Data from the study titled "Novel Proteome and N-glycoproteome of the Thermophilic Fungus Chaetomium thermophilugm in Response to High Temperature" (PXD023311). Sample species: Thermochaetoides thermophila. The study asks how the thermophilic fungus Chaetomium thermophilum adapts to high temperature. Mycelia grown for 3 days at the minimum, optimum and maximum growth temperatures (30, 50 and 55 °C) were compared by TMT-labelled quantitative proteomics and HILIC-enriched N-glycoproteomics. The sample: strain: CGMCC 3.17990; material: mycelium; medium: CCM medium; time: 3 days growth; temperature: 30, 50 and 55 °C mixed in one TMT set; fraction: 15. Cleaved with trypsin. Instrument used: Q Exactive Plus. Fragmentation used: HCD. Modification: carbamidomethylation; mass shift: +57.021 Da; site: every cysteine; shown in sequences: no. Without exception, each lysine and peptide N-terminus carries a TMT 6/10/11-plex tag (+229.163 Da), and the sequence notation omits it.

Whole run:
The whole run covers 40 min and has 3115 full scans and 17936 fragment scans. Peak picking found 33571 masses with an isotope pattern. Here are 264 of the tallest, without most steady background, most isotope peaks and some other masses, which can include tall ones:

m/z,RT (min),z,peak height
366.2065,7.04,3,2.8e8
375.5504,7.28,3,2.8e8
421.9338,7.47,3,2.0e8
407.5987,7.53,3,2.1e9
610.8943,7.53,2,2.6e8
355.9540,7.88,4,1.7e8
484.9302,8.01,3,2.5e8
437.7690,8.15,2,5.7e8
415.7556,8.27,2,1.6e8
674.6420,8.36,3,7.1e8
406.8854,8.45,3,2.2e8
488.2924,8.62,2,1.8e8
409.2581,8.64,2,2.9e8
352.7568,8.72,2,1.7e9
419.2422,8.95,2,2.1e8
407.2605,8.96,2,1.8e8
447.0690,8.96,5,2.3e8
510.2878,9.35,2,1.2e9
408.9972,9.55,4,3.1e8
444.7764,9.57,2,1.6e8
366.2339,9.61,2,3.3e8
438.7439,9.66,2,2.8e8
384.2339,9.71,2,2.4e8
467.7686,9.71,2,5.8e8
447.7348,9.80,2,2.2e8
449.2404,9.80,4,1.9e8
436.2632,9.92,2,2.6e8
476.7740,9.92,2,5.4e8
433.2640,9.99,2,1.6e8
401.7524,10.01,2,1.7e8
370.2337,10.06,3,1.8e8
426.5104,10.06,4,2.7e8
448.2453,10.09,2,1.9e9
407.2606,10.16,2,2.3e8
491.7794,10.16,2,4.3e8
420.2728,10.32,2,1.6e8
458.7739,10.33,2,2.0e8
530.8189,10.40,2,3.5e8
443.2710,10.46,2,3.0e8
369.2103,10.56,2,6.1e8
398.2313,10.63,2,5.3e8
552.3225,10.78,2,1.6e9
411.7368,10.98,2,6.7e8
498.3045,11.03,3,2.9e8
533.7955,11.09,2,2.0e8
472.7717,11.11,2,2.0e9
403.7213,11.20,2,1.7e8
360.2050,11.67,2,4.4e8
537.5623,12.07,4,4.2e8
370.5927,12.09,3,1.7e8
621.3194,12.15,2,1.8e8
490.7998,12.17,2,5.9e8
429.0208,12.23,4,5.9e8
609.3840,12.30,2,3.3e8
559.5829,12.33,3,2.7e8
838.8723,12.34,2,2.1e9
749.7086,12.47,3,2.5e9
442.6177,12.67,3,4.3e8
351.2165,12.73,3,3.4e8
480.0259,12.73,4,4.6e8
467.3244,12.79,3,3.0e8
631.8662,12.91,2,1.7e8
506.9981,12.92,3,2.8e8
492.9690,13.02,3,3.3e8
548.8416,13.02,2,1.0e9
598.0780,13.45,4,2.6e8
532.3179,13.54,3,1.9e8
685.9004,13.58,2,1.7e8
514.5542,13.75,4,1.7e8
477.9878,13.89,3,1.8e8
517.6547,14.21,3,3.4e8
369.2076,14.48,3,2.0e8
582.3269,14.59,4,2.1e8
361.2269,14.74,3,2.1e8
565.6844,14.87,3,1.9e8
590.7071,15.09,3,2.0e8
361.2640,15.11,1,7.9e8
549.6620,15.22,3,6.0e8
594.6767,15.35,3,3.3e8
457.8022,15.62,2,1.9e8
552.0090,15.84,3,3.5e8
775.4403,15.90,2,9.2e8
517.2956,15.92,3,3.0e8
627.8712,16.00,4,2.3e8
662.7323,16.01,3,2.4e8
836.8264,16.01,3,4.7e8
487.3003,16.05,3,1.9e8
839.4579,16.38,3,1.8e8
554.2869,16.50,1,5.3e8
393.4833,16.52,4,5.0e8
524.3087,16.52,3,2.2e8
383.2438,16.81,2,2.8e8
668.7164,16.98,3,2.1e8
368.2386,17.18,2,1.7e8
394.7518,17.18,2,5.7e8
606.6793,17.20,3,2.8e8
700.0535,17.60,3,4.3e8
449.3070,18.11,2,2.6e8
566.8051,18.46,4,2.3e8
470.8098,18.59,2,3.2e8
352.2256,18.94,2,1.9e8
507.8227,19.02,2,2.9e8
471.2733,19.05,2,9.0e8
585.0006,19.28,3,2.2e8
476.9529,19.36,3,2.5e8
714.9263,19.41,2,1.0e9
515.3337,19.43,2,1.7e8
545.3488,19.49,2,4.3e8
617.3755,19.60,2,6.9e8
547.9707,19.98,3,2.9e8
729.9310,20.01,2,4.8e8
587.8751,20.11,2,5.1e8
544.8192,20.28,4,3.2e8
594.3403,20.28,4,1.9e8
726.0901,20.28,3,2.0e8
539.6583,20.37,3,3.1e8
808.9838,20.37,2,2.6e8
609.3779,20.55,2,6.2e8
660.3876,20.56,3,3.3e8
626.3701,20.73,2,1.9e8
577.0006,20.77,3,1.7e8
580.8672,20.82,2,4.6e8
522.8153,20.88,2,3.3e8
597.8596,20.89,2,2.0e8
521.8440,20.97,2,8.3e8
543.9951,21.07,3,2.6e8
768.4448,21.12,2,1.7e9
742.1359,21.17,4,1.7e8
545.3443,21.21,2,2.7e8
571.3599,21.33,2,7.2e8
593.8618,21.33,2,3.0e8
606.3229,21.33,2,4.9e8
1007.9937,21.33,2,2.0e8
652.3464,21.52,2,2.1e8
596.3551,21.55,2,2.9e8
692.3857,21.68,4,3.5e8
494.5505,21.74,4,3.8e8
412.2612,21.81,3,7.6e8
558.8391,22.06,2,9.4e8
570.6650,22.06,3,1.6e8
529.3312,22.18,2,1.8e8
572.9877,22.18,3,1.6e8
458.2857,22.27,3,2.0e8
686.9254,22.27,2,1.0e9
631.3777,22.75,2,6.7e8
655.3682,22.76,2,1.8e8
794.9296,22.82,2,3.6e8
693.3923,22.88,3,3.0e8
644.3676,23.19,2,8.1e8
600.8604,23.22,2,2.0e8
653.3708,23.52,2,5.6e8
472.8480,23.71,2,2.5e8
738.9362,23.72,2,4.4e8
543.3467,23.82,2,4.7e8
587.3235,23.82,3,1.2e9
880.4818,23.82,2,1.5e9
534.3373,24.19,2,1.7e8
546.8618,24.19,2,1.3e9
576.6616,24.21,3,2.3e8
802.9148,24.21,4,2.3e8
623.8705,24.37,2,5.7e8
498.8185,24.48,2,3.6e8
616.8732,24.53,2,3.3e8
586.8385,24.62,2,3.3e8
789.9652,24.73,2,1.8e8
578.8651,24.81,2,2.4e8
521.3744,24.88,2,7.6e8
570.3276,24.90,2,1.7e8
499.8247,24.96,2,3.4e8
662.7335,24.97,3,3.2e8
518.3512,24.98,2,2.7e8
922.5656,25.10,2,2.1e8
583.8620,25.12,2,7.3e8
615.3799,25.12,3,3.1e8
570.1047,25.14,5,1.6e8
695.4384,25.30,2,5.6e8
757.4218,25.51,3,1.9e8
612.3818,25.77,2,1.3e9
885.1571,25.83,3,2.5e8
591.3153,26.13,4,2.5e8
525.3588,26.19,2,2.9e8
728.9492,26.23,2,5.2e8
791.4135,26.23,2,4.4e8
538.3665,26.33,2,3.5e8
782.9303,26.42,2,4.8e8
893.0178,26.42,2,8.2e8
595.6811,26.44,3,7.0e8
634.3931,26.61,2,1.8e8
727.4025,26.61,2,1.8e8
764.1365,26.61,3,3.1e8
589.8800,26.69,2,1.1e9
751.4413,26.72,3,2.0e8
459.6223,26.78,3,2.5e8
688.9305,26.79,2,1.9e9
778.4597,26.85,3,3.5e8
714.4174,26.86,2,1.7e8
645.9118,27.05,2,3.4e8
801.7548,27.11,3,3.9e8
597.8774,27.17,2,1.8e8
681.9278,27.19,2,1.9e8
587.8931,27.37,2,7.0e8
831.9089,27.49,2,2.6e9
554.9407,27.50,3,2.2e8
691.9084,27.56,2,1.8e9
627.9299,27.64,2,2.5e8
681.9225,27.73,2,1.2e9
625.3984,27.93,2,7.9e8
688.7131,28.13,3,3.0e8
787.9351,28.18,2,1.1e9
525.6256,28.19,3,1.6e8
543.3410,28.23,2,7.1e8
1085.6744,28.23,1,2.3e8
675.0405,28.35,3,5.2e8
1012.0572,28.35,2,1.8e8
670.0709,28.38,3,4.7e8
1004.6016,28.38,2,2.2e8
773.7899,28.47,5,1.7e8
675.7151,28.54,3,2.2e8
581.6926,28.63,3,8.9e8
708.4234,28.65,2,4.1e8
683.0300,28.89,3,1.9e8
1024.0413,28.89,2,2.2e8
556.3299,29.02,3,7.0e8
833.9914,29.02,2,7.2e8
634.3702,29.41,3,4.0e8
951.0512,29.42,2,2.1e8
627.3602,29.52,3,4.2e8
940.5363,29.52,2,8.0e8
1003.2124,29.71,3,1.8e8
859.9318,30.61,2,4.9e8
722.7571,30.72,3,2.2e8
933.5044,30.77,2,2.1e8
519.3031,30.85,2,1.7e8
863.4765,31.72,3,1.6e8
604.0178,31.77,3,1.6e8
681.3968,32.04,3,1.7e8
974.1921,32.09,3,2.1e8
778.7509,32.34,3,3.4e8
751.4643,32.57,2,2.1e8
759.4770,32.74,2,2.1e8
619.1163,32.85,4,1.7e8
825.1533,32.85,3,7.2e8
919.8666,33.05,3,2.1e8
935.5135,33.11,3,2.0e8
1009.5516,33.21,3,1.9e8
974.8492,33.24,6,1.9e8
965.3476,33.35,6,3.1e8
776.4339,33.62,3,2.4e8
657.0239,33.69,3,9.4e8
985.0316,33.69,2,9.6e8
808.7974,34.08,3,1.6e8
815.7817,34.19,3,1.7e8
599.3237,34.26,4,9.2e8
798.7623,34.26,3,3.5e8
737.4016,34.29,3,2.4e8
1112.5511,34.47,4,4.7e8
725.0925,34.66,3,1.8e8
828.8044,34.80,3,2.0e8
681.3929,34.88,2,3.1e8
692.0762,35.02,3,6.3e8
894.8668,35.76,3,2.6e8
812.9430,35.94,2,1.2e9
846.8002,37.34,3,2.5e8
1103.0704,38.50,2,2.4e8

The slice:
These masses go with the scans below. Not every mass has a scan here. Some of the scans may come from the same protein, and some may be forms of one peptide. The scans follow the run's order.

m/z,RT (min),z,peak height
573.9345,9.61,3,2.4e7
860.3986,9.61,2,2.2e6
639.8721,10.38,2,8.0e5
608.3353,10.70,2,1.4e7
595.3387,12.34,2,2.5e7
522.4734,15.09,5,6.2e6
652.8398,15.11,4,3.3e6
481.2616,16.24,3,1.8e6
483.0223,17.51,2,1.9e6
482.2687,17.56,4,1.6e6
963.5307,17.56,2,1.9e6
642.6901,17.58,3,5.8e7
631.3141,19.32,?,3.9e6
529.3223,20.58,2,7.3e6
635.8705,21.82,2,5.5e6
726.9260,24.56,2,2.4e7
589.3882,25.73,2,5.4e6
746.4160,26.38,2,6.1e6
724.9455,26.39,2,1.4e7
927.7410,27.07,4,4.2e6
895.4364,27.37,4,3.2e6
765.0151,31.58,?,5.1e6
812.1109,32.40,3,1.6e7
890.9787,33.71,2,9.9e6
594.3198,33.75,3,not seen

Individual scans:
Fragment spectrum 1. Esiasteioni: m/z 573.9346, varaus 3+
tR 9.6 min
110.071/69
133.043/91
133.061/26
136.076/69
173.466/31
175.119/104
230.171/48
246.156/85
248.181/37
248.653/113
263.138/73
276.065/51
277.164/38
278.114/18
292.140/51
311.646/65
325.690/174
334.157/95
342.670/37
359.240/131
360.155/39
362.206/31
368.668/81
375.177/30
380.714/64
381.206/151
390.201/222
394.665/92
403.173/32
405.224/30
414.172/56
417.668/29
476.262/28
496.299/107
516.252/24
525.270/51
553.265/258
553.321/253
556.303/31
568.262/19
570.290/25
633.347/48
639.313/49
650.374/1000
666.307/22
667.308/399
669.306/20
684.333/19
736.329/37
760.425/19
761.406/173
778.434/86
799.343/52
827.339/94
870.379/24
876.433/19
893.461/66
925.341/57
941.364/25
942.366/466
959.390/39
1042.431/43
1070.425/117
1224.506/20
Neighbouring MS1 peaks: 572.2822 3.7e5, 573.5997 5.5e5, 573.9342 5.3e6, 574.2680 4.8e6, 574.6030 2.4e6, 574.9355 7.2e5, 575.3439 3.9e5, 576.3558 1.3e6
ID: CYNCDQPGHLAR, probability 0.99
From: CCHC-type domain-containing protein (CTHT_0047210, G0S9U5, Chaetomium thermophilum)
Fragment annotation:
immonium H 110.071
immonium C(cam) 133.043
immonium Y 136.076
y1 175.119
intact tag 230.171
y2 246.156
y4(2+) 248.653
internal-CD 276.065
y5(2+) 277.164
internal-YN 278.114
internal-PGH 292.140
y6(2+) 325.690
y3 359.240
a1 362.206
y7-17(2+) 381.206
b1 390.201
internal-PGHL 405.224
internal-PGHLA 476.262
y4 496.299
a2 525.270
b2 553.265
y5 553.321
p-17(3+) 568.262
y6-17 633.347
a3 639.313
y6 650.374
b3 667.308
y7-17 761.406
y7 778.434
a4 799.343
b4 827.339
y8-17 876.433
y8 893.461
b5-17 925.341
b5 942.366
a6 1042.431
b6 1070.425
b8 1224.506

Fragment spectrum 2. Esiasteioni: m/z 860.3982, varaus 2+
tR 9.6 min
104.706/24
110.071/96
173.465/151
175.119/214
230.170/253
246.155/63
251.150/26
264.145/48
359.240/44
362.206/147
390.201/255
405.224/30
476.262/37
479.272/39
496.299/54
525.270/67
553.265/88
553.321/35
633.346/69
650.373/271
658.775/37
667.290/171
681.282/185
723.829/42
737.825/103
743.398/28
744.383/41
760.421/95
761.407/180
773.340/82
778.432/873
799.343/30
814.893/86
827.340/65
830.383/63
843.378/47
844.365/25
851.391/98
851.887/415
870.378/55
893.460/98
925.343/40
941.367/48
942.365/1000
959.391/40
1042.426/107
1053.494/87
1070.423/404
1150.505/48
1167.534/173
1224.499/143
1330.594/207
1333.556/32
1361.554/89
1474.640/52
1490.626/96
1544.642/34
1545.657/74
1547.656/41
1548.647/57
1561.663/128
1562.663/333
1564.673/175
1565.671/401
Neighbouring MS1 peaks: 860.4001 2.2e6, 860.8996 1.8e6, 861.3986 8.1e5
Same neutral mass as scan 1, at another charge and at about the same time. The peaks in common include that scan's y1, y2, y3, y4, y5, y6, y7 and y8.
ID: CYNCDQPGHLAR, probability 0.99
From: CCHC-type domain-containing protein (CTHT_0047210, G0S9U5, Chaetomium thermophilum)
Fragment annotation:
immonium H 110.071
y1 175.119
intact tag 230.170
y2 246.155
internal-HL 251.150
y3 359.240
a1 362.206
b1 390.201
internal-PGHL 405.224
internal-PGHLA 476.262
y4-17 479.272
y4 496.299
a2 525.270
b2 553.265
y5 553.321
y6-17 633.346
y6 650.373
b9(2+) 681.282
b10(2+) 737.825
y7-17 761.407
b11(2+) 773.340
y7 778.432
a4 799.343
b4 827.340
p-18(2+) 851.391
p-17(2+) 851.887
y8 893.460
b5-17 925.343
b5 942.365
a6 1042.426
y9 1053.494
b6 1070.423
y10-17 1150.505
y10 1167.534
b8 1224.499
y11 1330.594
a9 1333.556
b9 1361.554
b10 1474.640

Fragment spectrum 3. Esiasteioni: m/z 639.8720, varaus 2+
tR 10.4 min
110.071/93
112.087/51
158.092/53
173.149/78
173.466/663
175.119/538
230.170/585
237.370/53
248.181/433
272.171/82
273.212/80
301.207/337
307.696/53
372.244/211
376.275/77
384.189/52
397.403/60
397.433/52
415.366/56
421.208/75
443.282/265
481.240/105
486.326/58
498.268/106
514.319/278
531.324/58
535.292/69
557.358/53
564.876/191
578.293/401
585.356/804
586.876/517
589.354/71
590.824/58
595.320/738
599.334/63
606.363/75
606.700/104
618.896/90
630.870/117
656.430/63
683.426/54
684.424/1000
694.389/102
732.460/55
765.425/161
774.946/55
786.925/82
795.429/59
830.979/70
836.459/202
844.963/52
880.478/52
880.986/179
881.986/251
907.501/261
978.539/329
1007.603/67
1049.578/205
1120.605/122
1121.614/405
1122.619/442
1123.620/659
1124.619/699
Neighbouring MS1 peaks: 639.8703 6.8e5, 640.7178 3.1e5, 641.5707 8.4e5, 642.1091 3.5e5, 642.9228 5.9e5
ID: AAAAAVPPPER, probability 0.99
From: Uncharacterized protein (CTHT_0032810, G0S5F8, Chaetomium thermophilum)
Fragment annotation:
immonium R-17 112.087
y1-17 158.092
y1 175.119
intact tag 230.170
a1 273.212
b1 301.207
b2 372.244
y3-17 384.189
internal-PPPE 421.208
b3 443.282
y4-17 481.240
a4 486.326
y4 498.268
b4 514.319
a5 557.358
y5-17 578.293
b5 585.356
y5 595.320
p-18(2+) 630.870
a6 656.430
b6 684.424
y6 694.389
y7 765.425
y8 836.459
y9 907.501
y10 978.539

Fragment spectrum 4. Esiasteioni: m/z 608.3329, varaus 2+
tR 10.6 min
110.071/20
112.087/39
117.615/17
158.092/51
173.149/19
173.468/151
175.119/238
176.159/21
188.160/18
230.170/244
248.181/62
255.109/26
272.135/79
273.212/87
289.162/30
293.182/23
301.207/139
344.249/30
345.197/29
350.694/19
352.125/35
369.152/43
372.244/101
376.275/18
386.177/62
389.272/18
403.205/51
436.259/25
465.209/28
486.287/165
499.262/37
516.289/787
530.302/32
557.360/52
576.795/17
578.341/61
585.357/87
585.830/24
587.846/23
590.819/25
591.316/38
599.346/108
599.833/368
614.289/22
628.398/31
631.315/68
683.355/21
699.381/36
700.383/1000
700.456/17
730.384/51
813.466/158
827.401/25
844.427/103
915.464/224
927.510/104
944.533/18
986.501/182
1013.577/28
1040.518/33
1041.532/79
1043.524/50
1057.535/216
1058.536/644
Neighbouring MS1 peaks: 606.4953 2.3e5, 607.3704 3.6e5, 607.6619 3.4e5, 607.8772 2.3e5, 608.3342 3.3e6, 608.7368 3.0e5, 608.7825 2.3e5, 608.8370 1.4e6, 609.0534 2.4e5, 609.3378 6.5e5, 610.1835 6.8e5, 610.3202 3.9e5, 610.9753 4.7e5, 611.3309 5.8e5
ID: AANVDINNR, probability 0.99
From: Nucleoporin NUP152 (NUP152, G0SDP9, Chaetomium thermophilum)
Fragment annotation:
immonium R-17 112.087
y1-17 158.092
y1 175.119
intact tag 230.170
y2-17 272.135
a1 273.212
y2 289.162
b1 301.207
a2 344.249
b2 372.244
y3-17 386.177
y3 403.205
b3 486.287
y4-17 499.262
y4 516.289
a4 557.360
b4 585.357
y5-17 614.289
y5 631.315
b5-17 683.355
b5 700.383
y6 730.384
b6 813.466
y7-17 827.401
y7 844.427
y8 915.464
b7 927.510

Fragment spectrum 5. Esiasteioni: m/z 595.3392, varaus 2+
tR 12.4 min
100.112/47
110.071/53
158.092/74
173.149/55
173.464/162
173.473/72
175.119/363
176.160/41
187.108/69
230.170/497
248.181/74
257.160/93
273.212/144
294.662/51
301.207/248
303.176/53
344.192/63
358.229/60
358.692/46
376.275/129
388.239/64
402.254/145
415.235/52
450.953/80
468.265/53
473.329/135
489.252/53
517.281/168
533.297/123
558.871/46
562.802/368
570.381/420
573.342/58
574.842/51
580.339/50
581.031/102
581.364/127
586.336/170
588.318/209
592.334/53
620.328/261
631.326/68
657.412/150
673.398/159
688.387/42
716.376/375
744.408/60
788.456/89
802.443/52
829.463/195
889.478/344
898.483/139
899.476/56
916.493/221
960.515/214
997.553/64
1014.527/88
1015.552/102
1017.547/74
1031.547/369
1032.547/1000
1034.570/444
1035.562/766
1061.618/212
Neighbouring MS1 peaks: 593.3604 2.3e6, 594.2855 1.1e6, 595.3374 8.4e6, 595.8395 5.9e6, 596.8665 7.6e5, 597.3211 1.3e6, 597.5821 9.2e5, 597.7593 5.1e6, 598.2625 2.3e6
ID: ASEAQLSVR, probability 0.99
From: Nucleoporin NUP152 (NUP152, G0SDP9, Chaetomium thermophilum)
Fragment annotation:
y1-17 158.092
y1 175.119
intact tag 230.170
y2-17 257.160
a1 273.212
b1 301.207
y3-17 344.192
b2 388.239
b3 517.281
p-18(2+) 586.336
b4 588.318
y6 673.398
b5 716.376
y7 802.443
b6 829.463
y8 889.478
b7-18 898.483
b7 916.493
b8-18 997.553
b8 1015.552
Likely interfering peptide: ATMSPPK [z=2] - y1 376.275, b2 402.254, y2 473.329, b3 533.297, y3 570.381, b4 620.328, y4 657.412, y5 788.456

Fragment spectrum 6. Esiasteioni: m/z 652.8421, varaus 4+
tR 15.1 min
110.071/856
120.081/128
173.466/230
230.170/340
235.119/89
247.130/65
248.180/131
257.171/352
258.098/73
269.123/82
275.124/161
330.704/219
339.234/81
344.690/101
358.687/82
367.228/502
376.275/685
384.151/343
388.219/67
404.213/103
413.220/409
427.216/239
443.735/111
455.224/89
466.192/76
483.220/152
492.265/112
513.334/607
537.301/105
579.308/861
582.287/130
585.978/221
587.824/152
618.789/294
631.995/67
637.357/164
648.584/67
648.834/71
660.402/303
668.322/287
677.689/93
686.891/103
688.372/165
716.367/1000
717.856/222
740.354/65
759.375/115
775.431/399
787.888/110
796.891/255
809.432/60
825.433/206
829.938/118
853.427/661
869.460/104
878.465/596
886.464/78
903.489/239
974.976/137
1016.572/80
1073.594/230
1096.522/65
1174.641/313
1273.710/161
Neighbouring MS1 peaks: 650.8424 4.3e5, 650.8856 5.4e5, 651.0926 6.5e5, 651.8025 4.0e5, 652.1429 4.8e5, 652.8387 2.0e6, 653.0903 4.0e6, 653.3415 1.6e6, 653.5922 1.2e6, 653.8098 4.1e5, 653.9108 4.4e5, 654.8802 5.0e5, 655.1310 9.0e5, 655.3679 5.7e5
ID: HPDHHPGNDVVTGLQDFHK, probability 0.99
From: Phospholipase (CTHT_0038480, G0S8L2, Chaetomium thermophilum)
Fragment annotation:
immonium H 110.071
immonium F 120.081
intact tag 230.170
internal-HP 235.119
internal-HH-28 247.130
y2(2+) 257.171
internal-PGN 269.123
internal-HH 275.124
y3(2+) 330.704
a1 339.234
b4(2+) 358.687
b1 367.228
y1 376.275
internal-PGND 384.151
y4(2+) 388.219
b5(2+) 427.216
y5-17(2+) 443.735
internal-PGNDV 483.220
y2 513.334
y7(2+) 537.301
b3 579.308
internal-PGNDVV 582.287
y14(3+) 585.978
y8(2+) 587.824
b9(2+) 618.789
y9(2+) 637.357
p-17(4+) 648.584
p-17(4+) isotope 648.834
y3 660.402
b10(2+) 668.322
y10(2+) 686.891
a4 688.372
b4 716.367
b11(2+) 717.856
b12-18(2+) 759.375
y4 775.431
b13-18(2+) 787.888
b13(2+) 796.891
a5 825.433
y13(2+) 829.938
b5 853.427
y14-18(2+) 869.460
y14(2+) 878.465
y5-17 886.464
y5 903.489
b16(2+) 974.976
y6 1016.572
y7 1073.594
y8 1174.641
y9 1273.710

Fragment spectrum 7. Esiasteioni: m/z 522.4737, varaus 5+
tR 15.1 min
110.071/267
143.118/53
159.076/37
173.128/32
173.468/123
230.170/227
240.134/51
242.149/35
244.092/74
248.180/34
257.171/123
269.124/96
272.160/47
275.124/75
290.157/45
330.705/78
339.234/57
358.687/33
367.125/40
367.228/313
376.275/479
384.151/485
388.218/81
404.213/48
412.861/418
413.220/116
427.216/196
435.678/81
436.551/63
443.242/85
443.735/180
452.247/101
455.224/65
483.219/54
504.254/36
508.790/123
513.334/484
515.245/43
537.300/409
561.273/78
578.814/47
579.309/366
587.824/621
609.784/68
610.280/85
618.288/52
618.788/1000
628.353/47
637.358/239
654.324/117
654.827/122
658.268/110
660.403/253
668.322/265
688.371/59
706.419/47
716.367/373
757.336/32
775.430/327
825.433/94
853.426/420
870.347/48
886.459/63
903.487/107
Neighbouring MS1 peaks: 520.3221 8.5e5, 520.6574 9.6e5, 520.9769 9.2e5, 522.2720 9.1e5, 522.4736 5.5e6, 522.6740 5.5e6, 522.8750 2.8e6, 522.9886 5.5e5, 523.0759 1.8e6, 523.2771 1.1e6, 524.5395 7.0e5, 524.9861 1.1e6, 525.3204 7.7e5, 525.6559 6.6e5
Same neutral mass as scan 6, at another charge and at about the same time. Recurring here: scan 6's y3, y3(2+), y4, y4(2+), y5, y7(2+), y8(2+) and y9(2+).
ID: HPDHHPGNDVVTGLQDFHK, probability 0.99
From: Phospholipase (CTHT_0038480, G0S8L2, Chaetomium thermophilum)
Fragment annotation:
immonium H 110.071
internal-TG 159.076
intact tag 230.170
internal-LQ 242.149
internal-QD 244.092
y2(2+) 257.171
internal-PGN 269.124
internal-TGL 272.160
internal-HH 275.124
b3(2+) 290.157
y3(2+) 330.705
a1 339.234
b4(2+) 358.687
b1 367.228
y1 376.275
internal-PGND 384.151
y4(2+) 388.218
b9(3+) 412.861
b5(2+) 427.216
y5-18(2+) 443.242
y5-17(2+) 443.735
y5(2+) 452.247
internal-PGNDV 483.219
b7(2+) 504.254
y6(2+) 508.790
y2 513.334
y7(2+) 537.300
b8(2+) 561.273
y8-18(2+) 578.814
b3 579.309
y8(2+) 587.824
b9-18(2+) 609.784
b9-17(2+) 610.280
b9(2+) 618.788
y9-18(2+) 628.353
y9(2+) 637.358
y3 660.403
b10(2+) 668.322
a4 688.371
b4 716.367
y4 775.430
a5 825.433
b5 853.426
y5-17 886.459
y5 903.487

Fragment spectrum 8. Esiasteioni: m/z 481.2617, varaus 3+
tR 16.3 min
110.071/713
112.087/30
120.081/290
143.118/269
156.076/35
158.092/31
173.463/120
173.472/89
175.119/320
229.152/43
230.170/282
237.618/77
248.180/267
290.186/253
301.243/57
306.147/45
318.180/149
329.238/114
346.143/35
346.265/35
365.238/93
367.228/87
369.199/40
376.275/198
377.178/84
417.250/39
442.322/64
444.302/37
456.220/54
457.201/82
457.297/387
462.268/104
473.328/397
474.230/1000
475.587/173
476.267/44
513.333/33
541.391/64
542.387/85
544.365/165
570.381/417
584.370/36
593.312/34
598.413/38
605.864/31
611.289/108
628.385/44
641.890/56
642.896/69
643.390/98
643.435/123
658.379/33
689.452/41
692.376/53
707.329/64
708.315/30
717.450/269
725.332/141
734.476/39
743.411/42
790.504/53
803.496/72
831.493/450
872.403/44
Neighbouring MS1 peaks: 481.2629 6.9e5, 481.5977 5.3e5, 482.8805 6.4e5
ID: VQLFNHPSDR, probability 0.99
From: Glycogen [starch] synthase (CTHT_0028430, G0S7Q3, Chaetomium thermophilum)
Fragment annotation:
immonium H 110.071
immonium R-17 112.087
immonium F 120.081
y1-17 158.092
y1 175.119
intact tag 230.170
y4(2+) 237.618
a1 301.243
y5(2+) 306.147
b1 329.238
y3 377.178
y4-18 456.220
y4-17 457.201
b2 457.297
y4 474.230
p-17(3+) 475.587
b6-17(2+) 476.267
a3 542.387
b3 570.381
y5 611.289
a4 689.452
b4 717.450
y6 725.332
a5 803.496
b5 831.493
y7 872.403

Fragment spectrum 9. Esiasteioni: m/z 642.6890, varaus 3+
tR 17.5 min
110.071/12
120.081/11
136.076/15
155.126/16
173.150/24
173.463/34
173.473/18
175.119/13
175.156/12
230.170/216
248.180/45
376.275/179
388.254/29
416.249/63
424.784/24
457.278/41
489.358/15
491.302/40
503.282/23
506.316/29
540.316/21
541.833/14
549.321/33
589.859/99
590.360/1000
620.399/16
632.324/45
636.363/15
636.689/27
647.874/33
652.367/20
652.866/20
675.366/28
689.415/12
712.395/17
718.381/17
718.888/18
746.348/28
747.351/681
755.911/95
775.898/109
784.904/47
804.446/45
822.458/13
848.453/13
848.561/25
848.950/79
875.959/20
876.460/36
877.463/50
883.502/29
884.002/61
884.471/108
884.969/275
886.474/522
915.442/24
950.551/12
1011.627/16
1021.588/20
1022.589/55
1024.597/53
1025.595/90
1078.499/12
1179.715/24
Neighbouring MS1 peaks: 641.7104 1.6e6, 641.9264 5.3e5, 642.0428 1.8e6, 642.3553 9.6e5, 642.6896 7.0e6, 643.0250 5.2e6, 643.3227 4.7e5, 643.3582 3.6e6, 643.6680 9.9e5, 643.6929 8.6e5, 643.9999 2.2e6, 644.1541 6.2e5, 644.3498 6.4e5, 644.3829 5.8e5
ID: WSEDPAYKDK, probability 0.99
From: Thioredoxin (CTHT_0037020, G0S7P1, Chaetomium thermophilum)
Fragment annotation:
immonium Y 136.076
intact tag 230.170
y1 376.275
a1 388.254
b1 416.249
y3(2+) 424.784
y2 491.302
b2 503.282
y4(2+) 506.316
y5(2+) 541.833
y6(2+) 590.360
b3 632.324
p-18(3+) 636.689
y7(2+) 647.874
internal-PAYK 689.415
y8(2+) 712.395
b8(2+) 718.381
b8(2+) isotope 718.888
b4 747.351
y9(2+) 755.911
b9(2+) 775.898
internal-PAYKD 804.446
y3 848.561
b6 915.442
y4 1011.627
b7 1078.499
y6 1179.715

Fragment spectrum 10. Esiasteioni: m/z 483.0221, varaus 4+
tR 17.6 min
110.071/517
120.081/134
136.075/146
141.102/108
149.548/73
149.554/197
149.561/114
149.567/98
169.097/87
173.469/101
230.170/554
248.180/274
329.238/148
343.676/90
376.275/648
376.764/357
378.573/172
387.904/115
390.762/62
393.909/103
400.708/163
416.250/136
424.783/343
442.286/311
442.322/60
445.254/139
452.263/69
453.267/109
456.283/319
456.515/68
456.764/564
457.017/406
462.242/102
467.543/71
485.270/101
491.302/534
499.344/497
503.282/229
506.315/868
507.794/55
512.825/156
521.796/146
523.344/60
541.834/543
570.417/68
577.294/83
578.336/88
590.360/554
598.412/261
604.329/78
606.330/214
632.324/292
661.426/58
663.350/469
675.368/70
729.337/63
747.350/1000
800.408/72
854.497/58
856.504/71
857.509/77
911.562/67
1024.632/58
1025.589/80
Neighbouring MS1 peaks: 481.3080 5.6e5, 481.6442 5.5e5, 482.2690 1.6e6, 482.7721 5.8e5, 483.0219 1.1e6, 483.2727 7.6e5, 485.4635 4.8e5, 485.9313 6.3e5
ID: WSEDPAYKDK at M+3, probability 0.99
From: Thioredoxin (CTHT_0037020, G0S7P1, Chaetomium thermophilum)
Fragment annotation:
immonium Y 136.075
internal-PA-28 141.102
internal-PA 169.097
intact tag 230.170
y1 376.275
y6(3+) 393.909
b1 416.250
y3(2+) 424.783
b2-18 485.270
y2 491.302
b2 503.282
y4(2+) 506.315
y5(2+) 541.834
y6(2+) 590.360
a3 604.329
b3 632.324
b4-18 729.337
b4 747.350

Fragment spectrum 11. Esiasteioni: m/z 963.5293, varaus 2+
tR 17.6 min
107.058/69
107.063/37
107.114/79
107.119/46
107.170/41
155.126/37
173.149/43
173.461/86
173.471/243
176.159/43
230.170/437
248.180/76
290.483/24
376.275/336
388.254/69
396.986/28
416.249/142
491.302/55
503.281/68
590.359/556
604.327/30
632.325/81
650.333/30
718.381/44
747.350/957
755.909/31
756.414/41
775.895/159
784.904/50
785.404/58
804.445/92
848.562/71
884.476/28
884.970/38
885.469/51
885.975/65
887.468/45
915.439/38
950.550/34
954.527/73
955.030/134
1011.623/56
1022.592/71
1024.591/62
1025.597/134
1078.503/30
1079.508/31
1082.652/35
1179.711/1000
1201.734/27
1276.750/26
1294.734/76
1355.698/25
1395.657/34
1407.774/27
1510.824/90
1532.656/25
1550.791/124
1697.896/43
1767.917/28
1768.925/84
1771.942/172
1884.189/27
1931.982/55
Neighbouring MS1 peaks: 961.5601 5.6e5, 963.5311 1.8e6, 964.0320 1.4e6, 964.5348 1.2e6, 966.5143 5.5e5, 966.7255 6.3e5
Same neutral mass as scan 9, at another charge and at about the same time. Shared peaks include that scan's b9(2+), y1, y2, y3, y4, y6, y6(2+) and y9(2+).
ID: WSEDPAYKDK, probability 0.99
From: Thioredoxin (CTHT_0037020, G0S7P1, Chaetomium thermophilum)
Fragment annotation:
intact tag 230.170
y1 376.275
a1 388.254
b1 416.249
y2 491.302
b2 503.281
y6(2+) 590.359
a3 604.327
b3 632.325
b8(2+) 718.381
b4 747.350
y9(2+) 755.909
y9(2+) isotope 756.414
b9(2+) 775.895
internal-PAYKD 804.445
y3 848.562
b6 915.439
p-18(2+) 954.527
p-18(2+) isotope 955.030
y4 1011.623
b7 1078.503
b7 isotope 1079.508
y5 1082.652
y6 1179.711
y7 1294.734
y9 1510.824
b9 1550.791

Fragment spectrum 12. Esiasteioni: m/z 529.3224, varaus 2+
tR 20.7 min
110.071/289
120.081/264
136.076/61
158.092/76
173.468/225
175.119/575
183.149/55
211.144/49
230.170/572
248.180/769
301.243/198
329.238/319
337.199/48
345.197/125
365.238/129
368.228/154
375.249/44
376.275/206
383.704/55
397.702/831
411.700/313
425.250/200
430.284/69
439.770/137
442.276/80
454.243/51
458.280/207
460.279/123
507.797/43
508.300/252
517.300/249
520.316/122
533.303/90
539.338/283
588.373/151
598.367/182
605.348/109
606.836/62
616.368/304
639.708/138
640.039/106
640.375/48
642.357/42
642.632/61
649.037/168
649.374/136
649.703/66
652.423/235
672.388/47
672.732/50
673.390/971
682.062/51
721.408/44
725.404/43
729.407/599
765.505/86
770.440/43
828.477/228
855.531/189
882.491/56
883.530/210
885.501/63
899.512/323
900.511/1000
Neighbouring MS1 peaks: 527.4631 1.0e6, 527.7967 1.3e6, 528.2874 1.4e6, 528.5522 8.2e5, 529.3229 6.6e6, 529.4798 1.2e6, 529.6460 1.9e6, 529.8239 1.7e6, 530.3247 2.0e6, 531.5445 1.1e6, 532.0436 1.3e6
ID: VMGVGPLR, probability 0.99
From: Nucleoporin NUP152 (NUP152, G0SDP9, Chaetomium thermophilum)
Fragment annotation:
y1-17 158.092
y1 175.119
intact tag 230.170
a1 301.243
b1 329.238
y3-17 368.228
y4-17 425.250
y4 442.276
b2 460.279
b3 517.300
p-18(2+) 520.316
a4 588.373
y6 598.367
b4 616.368
b5 673.390
y7 729.407
b6 770.440
a7 855.531
b7 883.530

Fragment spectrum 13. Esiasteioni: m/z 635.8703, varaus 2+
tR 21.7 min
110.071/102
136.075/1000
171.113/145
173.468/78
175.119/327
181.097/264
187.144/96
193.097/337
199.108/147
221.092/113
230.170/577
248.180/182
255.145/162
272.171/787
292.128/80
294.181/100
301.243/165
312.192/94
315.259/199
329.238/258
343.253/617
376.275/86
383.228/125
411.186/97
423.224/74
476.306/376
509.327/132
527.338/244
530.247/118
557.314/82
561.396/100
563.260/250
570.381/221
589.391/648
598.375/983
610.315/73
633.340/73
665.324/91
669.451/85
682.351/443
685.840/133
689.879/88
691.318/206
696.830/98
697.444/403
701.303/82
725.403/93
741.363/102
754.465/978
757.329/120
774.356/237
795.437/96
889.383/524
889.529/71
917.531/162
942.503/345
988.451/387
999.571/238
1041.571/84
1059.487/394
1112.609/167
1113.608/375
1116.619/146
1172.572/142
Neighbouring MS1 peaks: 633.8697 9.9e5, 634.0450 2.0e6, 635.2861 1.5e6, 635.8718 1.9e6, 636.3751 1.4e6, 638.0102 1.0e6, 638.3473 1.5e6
ID: VFLPPSEPR, probability 0.99
From: Large ribosomal subunit protein mL50 (CTHT_0044990, G0S991, Chaetomium thermophilum)
Fragment annotation:
y1 175.119
intact tag 230.170
y2-17 255.145
y2 272.171
a1 301.243
b1 329.238
internal-PPSE 411.186
b2 476.306
a3 561.396
b3 589.391
y6-17 665.324
y6 682.351
y7 795.437
y8 942.503
b7 999.571

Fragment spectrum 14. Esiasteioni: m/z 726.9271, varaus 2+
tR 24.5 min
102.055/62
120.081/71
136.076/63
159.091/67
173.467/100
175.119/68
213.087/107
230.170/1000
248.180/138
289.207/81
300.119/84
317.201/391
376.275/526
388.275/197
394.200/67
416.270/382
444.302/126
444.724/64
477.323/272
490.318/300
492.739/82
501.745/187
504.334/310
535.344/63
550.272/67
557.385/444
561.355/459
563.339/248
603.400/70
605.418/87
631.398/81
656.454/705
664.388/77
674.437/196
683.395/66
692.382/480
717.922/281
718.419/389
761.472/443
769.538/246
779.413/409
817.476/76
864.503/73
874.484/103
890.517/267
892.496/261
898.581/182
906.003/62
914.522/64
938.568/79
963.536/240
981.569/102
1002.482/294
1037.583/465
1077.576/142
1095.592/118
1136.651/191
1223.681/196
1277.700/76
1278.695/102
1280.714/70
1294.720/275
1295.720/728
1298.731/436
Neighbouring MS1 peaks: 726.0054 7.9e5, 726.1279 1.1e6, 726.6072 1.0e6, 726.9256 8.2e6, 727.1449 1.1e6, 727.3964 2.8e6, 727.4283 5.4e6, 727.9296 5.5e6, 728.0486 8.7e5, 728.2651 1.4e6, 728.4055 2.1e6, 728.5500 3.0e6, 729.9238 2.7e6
ID: SVFESIANK, probability 0.99
From: Nucleoporin NUP152 (NUP152, G0SDP9, Chaetomium thermophilum)
Fragment annotation:
immonium E 102.055
immonium F 120.081
intact tag 230.170
a1 289.207
b1 317.201
y1 376.275
a2 388.275
b2 416.270
y2 490.318
a3 535.344
y3 561.355
b3 563.339
a4 664.388
y4 674.437
b4 692.382
p-18(2+) 717.922
p-17(2+) 718.419
y5 761.472
b5 779.413
a6 864.503
b6-18 874.484
y6 890.517
b6 892.496
b7 963.536
y7 1037.583
b8 1077.576
y8 1136.651

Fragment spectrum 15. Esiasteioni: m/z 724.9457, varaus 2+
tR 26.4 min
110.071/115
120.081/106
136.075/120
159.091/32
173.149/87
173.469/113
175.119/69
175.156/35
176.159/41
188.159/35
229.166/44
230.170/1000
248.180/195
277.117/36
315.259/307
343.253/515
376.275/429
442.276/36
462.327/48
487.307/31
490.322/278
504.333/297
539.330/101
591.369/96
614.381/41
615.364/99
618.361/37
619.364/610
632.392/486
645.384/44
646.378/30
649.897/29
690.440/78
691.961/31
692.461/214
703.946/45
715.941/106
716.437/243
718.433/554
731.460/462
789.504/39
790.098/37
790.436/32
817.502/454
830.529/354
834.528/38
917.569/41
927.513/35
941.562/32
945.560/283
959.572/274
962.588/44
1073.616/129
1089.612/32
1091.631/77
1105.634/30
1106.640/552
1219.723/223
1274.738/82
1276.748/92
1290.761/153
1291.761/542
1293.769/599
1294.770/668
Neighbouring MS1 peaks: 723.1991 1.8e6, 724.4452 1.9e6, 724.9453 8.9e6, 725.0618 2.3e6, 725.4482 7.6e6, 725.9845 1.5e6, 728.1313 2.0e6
ID: LFEVVQQK, probability 0.99
From: Large ribosomal subunit protein mL50 (CTHT_0044990, G0S991, Chaetomium thermophilum)
Fragment annotation:
immonium F 120.081
intact tag 230.170
internal-FE 277.117
a1 315.259
b1 343.253
y1 376.275
a2 462.327
y2-17 487.307
b2 490.322
y2 504.333
a3 591.369
y3-18 614.381
y3-17 615.364
b3 619.364
y3 632.392
a4 690.440
p-18(2+) 715.941
p-17(2+) 716.437
b4 718.433
y4 731.460
a5 789.504
b5 817.502
y5 830.529
a6 917.569
y6-18 941.562
b6 945.560
y6 959.572
b7 1073.616
y7-17 1089.612
y7 1106.640

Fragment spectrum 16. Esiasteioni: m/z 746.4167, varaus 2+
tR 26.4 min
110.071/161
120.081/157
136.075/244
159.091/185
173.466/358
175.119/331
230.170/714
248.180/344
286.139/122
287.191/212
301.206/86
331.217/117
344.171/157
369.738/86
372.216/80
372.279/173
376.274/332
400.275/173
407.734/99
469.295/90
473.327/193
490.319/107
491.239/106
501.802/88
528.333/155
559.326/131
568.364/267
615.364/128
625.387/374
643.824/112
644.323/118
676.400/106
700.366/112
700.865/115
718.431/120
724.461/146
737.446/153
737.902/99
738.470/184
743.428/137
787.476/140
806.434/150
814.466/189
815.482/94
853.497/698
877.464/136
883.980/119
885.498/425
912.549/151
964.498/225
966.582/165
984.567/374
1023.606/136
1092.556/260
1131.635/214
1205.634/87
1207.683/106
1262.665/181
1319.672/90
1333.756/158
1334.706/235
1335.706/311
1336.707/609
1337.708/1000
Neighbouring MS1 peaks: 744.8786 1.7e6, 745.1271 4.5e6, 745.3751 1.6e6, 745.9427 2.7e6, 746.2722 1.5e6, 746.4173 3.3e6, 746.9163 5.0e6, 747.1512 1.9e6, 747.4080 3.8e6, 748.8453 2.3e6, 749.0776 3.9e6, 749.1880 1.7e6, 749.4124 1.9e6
ID: GIQSAGAAVFWR, probability 0.99
From: DUF895 domain membrane protein (CTHT_0015160, G0S1X3, Chaetomium thermophilum)
Fragment annotation:
immonium F 120.081
immonium W 159.091
y1 175.119
intact tag 230.170
b1 287.191
y2-17 344.171
a2 372.279
b2 400.275
y3-17 491.239
b3 528.333
b4 615.364
p-17(2+) 737.902
b6 743.428
y7 806.434
b7 814.466
y8 877.464
b8 885.498
y9 964.498
b9 984.567
y10 1092.556
b10 1131.635
y11 1205.634

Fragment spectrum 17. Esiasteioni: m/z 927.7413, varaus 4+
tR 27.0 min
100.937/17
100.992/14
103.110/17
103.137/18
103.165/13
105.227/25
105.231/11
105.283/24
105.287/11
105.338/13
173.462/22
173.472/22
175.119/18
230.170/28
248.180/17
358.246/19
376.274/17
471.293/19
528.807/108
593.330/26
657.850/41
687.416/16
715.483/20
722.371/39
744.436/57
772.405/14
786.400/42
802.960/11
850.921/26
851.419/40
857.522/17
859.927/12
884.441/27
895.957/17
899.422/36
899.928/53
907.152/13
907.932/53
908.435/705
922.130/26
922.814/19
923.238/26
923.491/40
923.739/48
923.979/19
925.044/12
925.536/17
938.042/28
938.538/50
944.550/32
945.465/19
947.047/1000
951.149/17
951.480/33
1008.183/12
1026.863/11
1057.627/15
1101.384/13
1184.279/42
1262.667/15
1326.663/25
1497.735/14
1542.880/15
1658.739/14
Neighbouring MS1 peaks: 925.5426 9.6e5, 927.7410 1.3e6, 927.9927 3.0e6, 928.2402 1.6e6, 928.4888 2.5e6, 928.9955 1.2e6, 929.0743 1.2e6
ID: KQPEDEEEQEDPPRPTSSLLSLGGLTALGR, probability 0.99
From: Putative phosphoinositide binding protein (CTHT_0026270, G0S6H8, Chaetomium thermophilum)
Fragment annotation:
y1 175.119
intact tag 230.170
b2(2+) 358.246
b4(2+) 471.293
b5(2+) 528.807
b6(2+) 593.330
b7(2+) 657.850
y7 687.416
b2 715.483
b8(2+) 722.371
y8 744.436
b9(2+) 786.400
b10(2+) 850.921
b10(2+) isotope 851.419
y9 857.522
b19(3+) 884.441
b11-18(2+) 899.422
b11-17(2+) 899.928
b11(2+) 908.435
b20(3+) 922.130
p-18(4+) 923.238
p-17(4+) 923.491
p-17(4+) isotope 923.739
y19-18(2+) 938.042
y19-17(2+) 938.538
y10 944.550
y19(2+) 947.047
b21(3+) 951.149
b21(3+) isotope 951.480
b24(3+) 1026.863
y11 1057.627
y25(2+) 1326.663
y16 1542.880

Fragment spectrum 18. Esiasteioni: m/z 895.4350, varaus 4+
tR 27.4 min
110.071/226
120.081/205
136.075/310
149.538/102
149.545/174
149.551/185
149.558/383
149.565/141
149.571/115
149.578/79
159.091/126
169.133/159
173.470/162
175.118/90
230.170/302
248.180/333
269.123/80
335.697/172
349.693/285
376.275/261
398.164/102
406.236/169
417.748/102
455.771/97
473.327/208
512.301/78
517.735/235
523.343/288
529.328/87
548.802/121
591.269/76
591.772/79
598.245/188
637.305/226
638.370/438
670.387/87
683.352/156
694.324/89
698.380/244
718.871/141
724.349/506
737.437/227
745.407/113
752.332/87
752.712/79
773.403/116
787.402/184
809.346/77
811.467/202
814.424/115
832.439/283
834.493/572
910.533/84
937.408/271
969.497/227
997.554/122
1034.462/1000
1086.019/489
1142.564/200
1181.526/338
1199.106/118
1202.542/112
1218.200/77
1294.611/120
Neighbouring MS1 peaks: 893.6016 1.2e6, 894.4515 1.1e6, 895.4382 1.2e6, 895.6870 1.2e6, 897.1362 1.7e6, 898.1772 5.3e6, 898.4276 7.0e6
ID: WDTISHPIADAHPGNVDDIIFPGQDYNNAR at M+1, probability 0.90
From: Phospholipase (CTHT_0038480, G0S8L2, Chaetomium thermophilum)
Fragment annotation:
immonium H 110.071
immonium F 120.081
immonium Y 136.075
immonium W 159.091
y1 175.118
intact tag 230.170
internal-PGN 269.123
internal-PGQD 398.164
y9(2+) 517.735
y10(2+) 591.269
y10(2+) isotope 591.772
internal-PGNVDD 598.245
y5 637.305
b10(2+) 683.352
b11(2+) 718.871
b18(3+) 724.349
b4 745.407
y6 752.332
b12(2+) 787.402
b5-18 814.424
b5 832.439
y8 937.408
b6 969.497
y9 1034.462
b18(2+) 1086.019
b19(2+) 1142.564
y10 1181.526
b20(2+) 1199.106
y11 1294.611

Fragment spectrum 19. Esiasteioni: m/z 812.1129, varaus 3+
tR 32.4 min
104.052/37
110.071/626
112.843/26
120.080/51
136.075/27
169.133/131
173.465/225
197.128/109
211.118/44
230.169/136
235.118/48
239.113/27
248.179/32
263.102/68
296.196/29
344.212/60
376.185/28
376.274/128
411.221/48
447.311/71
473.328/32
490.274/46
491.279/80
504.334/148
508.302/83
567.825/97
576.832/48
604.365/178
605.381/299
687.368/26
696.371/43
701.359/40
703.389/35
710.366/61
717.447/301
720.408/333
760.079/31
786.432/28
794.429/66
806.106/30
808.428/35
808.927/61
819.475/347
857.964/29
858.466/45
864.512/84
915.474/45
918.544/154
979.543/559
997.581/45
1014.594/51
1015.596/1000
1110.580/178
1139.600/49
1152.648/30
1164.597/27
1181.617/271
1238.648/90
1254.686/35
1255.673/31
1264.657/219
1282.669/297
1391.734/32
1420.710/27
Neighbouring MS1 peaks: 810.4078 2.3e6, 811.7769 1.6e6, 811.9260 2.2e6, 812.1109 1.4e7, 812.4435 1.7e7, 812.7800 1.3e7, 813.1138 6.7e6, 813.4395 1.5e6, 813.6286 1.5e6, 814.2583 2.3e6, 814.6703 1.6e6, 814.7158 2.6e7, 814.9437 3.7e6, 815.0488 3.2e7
ID: NFLLFDMATHPVVDTGAK, probability 0.99
From: Vacuolar protein sorting-associated protein 74 (CTHT_0017380, G0S2I8, Chaetomium thermophilum)
Fragment annotation:
immonium M 104.052
immonium H 110.071
immonium F 120.080
internal-PV-28 169.133
internal-PV 197.128
internal-TH-28 211.118
intact tag 230.169
internal-HP 235.118
internal-TH 239.113
internal-FD 263.102
internal-PVV 296.196
b1 344.212
internal-LFD 376.185
y1 376.274
internal-PVVD 411.221
y2 447.311
b2 491.279
y3 504.334
y8(2+) 508.302
y9-18(2+) 567.825
y9(2+) 576.832
b3 604.365
y4 605.381
b10-18(2+) 701.359
b10(2+) 710.366
b4 717.447
y5 720.408
p-18(3+) 806.106
b12(2+) 808.428
b12(2+) isotope 808.927
y6 819.475
b13(2+) 857.964
b13(2+) isotope 858.466
b5 864.512
b14(2+) 915.474
y7 918.544
b6 979.543
y8-18 997.581
y8 1015.596
b7 1110.580
y9 1152.648
b8-17 1164.597
b8 1181.617
b9-18 1264.657
b9 1282.669

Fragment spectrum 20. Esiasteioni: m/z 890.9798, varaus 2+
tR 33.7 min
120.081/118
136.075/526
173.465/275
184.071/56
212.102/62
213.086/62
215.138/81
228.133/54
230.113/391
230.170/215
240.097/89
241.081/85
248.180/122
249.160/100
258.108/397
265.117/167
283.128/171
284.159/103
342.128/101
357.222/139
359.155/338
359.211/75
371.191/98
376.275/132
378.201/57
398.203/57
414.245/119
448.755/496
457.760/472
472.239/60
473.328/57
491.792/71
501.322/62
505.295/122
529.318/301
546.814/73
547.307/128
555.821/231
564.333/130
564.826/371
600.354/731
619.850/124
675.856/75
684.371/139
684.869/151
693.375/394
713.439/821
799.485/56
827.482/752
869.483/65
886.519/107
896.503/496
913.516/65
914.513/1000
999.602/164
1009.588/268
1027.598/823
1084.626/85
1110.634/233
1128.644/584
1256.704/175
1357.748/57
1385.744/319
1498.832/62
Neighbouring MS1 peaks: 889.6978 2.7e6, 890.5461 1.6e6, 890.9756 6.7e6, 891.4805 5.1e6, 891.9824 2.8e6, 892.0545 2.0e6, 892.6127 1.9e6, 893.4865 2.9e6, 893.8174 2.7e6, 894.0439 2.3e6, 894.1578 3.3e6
ID: EGLALNSLTQELYT, probability 0.99
From: Phospholipase (CTHT_0038480, G0S8L2, Chaetomium thermophilum)
Fragment annotation:
immonium Y 136.075
internal-TQ-18 212.102
internal-LT 215.138
internal-LN 228.133
internal-TQ 230.113
intact tag 230.170
internal-QE-18 240.097
internal-QE 258.108
y2-18 265.117
y2 283.128
internal-TQE 359.155
b1 359.211
internal-QEL 371.191
y3-18 378.201
internal-LTQE 472.239
a3 501.322
b3 529.318
b4 600.354
b5 713.439
a6 799.485
b6 827.482
a7 886.519
b7-18 896.503
b7 914.513
a8 999.602
b8-18 1009.588
b8 1027.598
b9-18 1110.634
b9 1128.644
b10 1256.704
a11 1357.748
b11 1385.744
b12 1498.832

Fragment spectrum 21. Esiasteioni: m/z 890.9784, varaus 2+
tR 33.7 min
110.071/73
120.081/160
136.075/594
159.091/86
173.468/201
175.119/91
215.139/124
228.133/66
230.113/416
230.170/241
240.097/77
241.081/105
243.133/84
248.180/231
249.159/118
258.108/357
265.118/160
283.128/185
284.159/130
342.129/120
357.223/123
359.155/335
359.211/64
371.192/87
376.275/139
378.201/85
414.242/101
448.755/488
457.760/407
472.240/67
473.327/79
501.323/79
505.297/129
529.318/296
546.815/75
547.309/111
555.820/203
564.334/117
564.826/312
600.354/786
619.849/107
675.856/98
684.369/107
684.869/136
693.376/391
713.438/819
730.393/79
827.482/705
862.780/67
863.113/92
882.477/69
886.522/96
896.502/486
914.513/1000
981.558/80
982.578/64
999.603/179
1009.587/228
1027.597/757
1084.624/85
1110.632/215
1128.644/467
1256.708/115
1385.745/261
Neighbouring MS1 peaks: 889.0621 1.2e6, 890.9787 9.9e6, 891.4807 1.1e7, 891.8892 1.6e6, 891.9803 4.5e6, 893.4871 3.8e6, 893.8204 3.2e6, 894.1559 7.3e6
Same precursor as scan 20 and at about the same time. Recurring here: scan 20's b5, b6, b7, b8, b9, b10, b11 and y2.
ID: EGLALNSLTQELYT, probability 0.99
From: Phospholipase (CTHT_0038480, G0S8L2, Chaetomium thermophilum)
Fragment annotation:
immonium Y 136.075
internal-LT 215.139
internal-LN 228.133
internal-TQ 230.113
intact tag 230.170
internal-QE-18 240.097
internal-EL 243.133
internal-QE 258.108
y2-18 265.118
y2 283.128
internal-TQE 359.155
b1 359.211
internal-QEL 371.192
y3-18 378.201
internal-LTQE 472.240
a3 501.323
b3 529.318
b4 600.354
b5 713.438
b6 827.482
a7 886.522
b7-18 896.502
b7 914.513
a8 999.603
b8-18 1009.587
b8 1027.597
b9-18 1110.632
b9 1128.644
b10 1256.708
b11 1385.745

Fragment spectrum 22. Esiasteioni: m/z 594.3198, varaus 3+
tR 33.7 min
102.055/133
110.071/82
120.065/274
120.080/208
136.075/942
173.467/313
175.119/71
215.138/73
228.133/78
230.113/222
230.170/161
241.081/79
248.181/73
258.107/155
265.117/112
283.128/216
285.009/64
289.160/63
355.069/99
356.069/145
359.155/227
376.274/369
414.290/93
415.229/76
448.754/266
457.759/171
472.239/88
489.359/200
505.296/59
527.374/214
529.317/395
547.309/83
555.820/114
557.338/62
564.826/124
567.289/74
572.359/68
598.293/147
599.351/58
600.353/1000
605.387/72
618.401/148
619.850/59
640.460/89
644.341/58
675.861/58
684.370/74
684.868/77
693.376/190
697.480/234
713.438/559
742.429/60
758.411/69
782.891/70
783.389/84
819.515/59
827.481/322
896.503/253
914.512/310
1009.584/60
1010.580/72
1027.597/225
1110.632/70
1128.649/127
Same neutral mass as scan 21, at another charge and at about the same time. Recurring here: scan 21's b3, b4, b5, b6, b7, b8, b9 and y2.
ID: EGLALNSLTQELYT, probability 0.99
From: Phospholipase (CTHT_0038480, G0S8L2, Chaetomium thermophilum)
Fragment annotation:
y1-18 102.055
y1 120.065
immonium Y 136.075
internal-LT 215.138
internal-LN 228.133
internal-TQ 230.113
intact tag 230.170
internal-QE 258.107
y2-18 265.117
y2 283.128
internal-TQE 359.155
internal-LTQE 472.239
b3 529.317
a4 572.359
b4 600.353
b5 713.438
b6 827.481
b7-18 896.503
b7 914.512
b8-18 1009.584
b8-18 isotope 1010.580
b8 1027.597
b9-18 1110.632
b9 1128.649

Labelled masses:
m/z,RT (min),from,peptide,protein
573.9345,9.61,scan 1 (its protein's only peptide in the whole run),CYNCDQPGHLAR,CCHC-type domain-containing protein (G0S9U5) (rests on one peptide)
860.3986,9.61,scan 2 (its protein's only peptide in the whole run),CYNCDQPGHLAR,CCHC-type domain-containing protein (G0S9U5) (rests on one peptide)
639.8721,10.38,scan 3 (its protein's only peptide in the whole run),AAAAAVPPPER,Uncharacterized protein (G0S5F8) (rests on one peptide)
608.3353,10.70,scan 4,AANVDINNR,NUP152
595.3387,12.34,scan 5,ASEAQLSVR,NUP152
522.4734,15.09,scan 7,HPDHHPGNDVVTGLQDFHK,Phospholipase (G0S8L2)
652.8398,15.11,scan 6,HPDHHPGNDVVTGLQDFHK,Phospholipase (G0S8L2)
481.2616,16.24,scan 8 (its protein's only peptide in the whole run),VQLFNHPSDR,Glycogen [starch] synthase (G0S7Q3) (rests on one peptide)
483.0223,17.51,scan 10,WSEDPAYKDK at M+3,Thioredoxin (G0S7P1)
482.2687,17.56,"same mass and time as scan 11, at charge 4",WSEDPAYKDK,Thioredoxin (G0S7P1)
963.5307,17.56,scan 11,WSEDPAYKDK,Thioredoxin (G0S7P1)
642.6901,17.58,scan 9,WSEDPAYKDK,Thioredoxin (G0S7P1)
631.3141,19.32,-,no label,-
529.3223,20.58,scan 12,VMGVGPLR,NUP152
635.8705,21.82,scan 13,VFLPPSEPR,Large ribosomal subunit protein mL50 (G0S991)
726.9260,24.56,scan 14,SVFESIANK,NUP152
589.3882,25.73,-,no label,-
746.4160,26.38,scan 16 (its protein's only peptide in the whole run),GIQSAGAAVFWR,DUF895 domain membrane protein (G0S1X3) (rests on one peptide)
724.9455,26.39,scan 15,LFEVVQQK,Large ribosomal subunit protein mL50 (G0S991)
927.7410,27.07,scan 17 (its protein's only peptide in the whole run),KQPEDEEEQEDPPRPTSSLLSLGGLTALGR,Putative phosphoinositide binding protein (G0S6H8) (rests on one peptide)
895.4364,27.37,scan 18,WDTISHPIADAHPGNVDDIIFPGQDYNNAR at M+1,Phospholipase (G0S8L2)
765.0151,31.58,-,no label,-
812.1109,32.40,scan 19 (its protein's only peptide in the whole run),NFLLFDMATHPVVDTGAK,Vacuolar protein sorting-associated protein 74 (G0S2I8) (rests on one peptide)
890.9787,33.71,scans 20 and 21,EGLALNSLTQELYT,Phospholipase (G0S8L2)
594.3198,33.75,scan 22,EGLALNSLTQELYT,Phospholipase (G0S8L2)

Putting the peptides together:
- Scans 4, 5, 12 and 14: 4 peptides of Nucleoporin NUP152 (NUP152, G0SDP9, Chaetomium thermophilum). These scans cover residues 65-73, 201-209, 425-433 and 1335-1342 of its 1463 residues.
- Scans 6, 7, 18, 20, 21 and 22: 3 peptides of Phospholipase (CTHT_0038480, G0S8L2, Chaetomium thermophilum). These scans cover residues 181-199, 259-288 and 849-862 of its 862 residues.
- Scans 13 and 15: 2 peptides of Large ribosomal subunit protein mL50 (CTHT_0044990, G0S991, Chaetomium thermophilum). These scans cover residues 347-354 and 983-991 of its 1139 residues.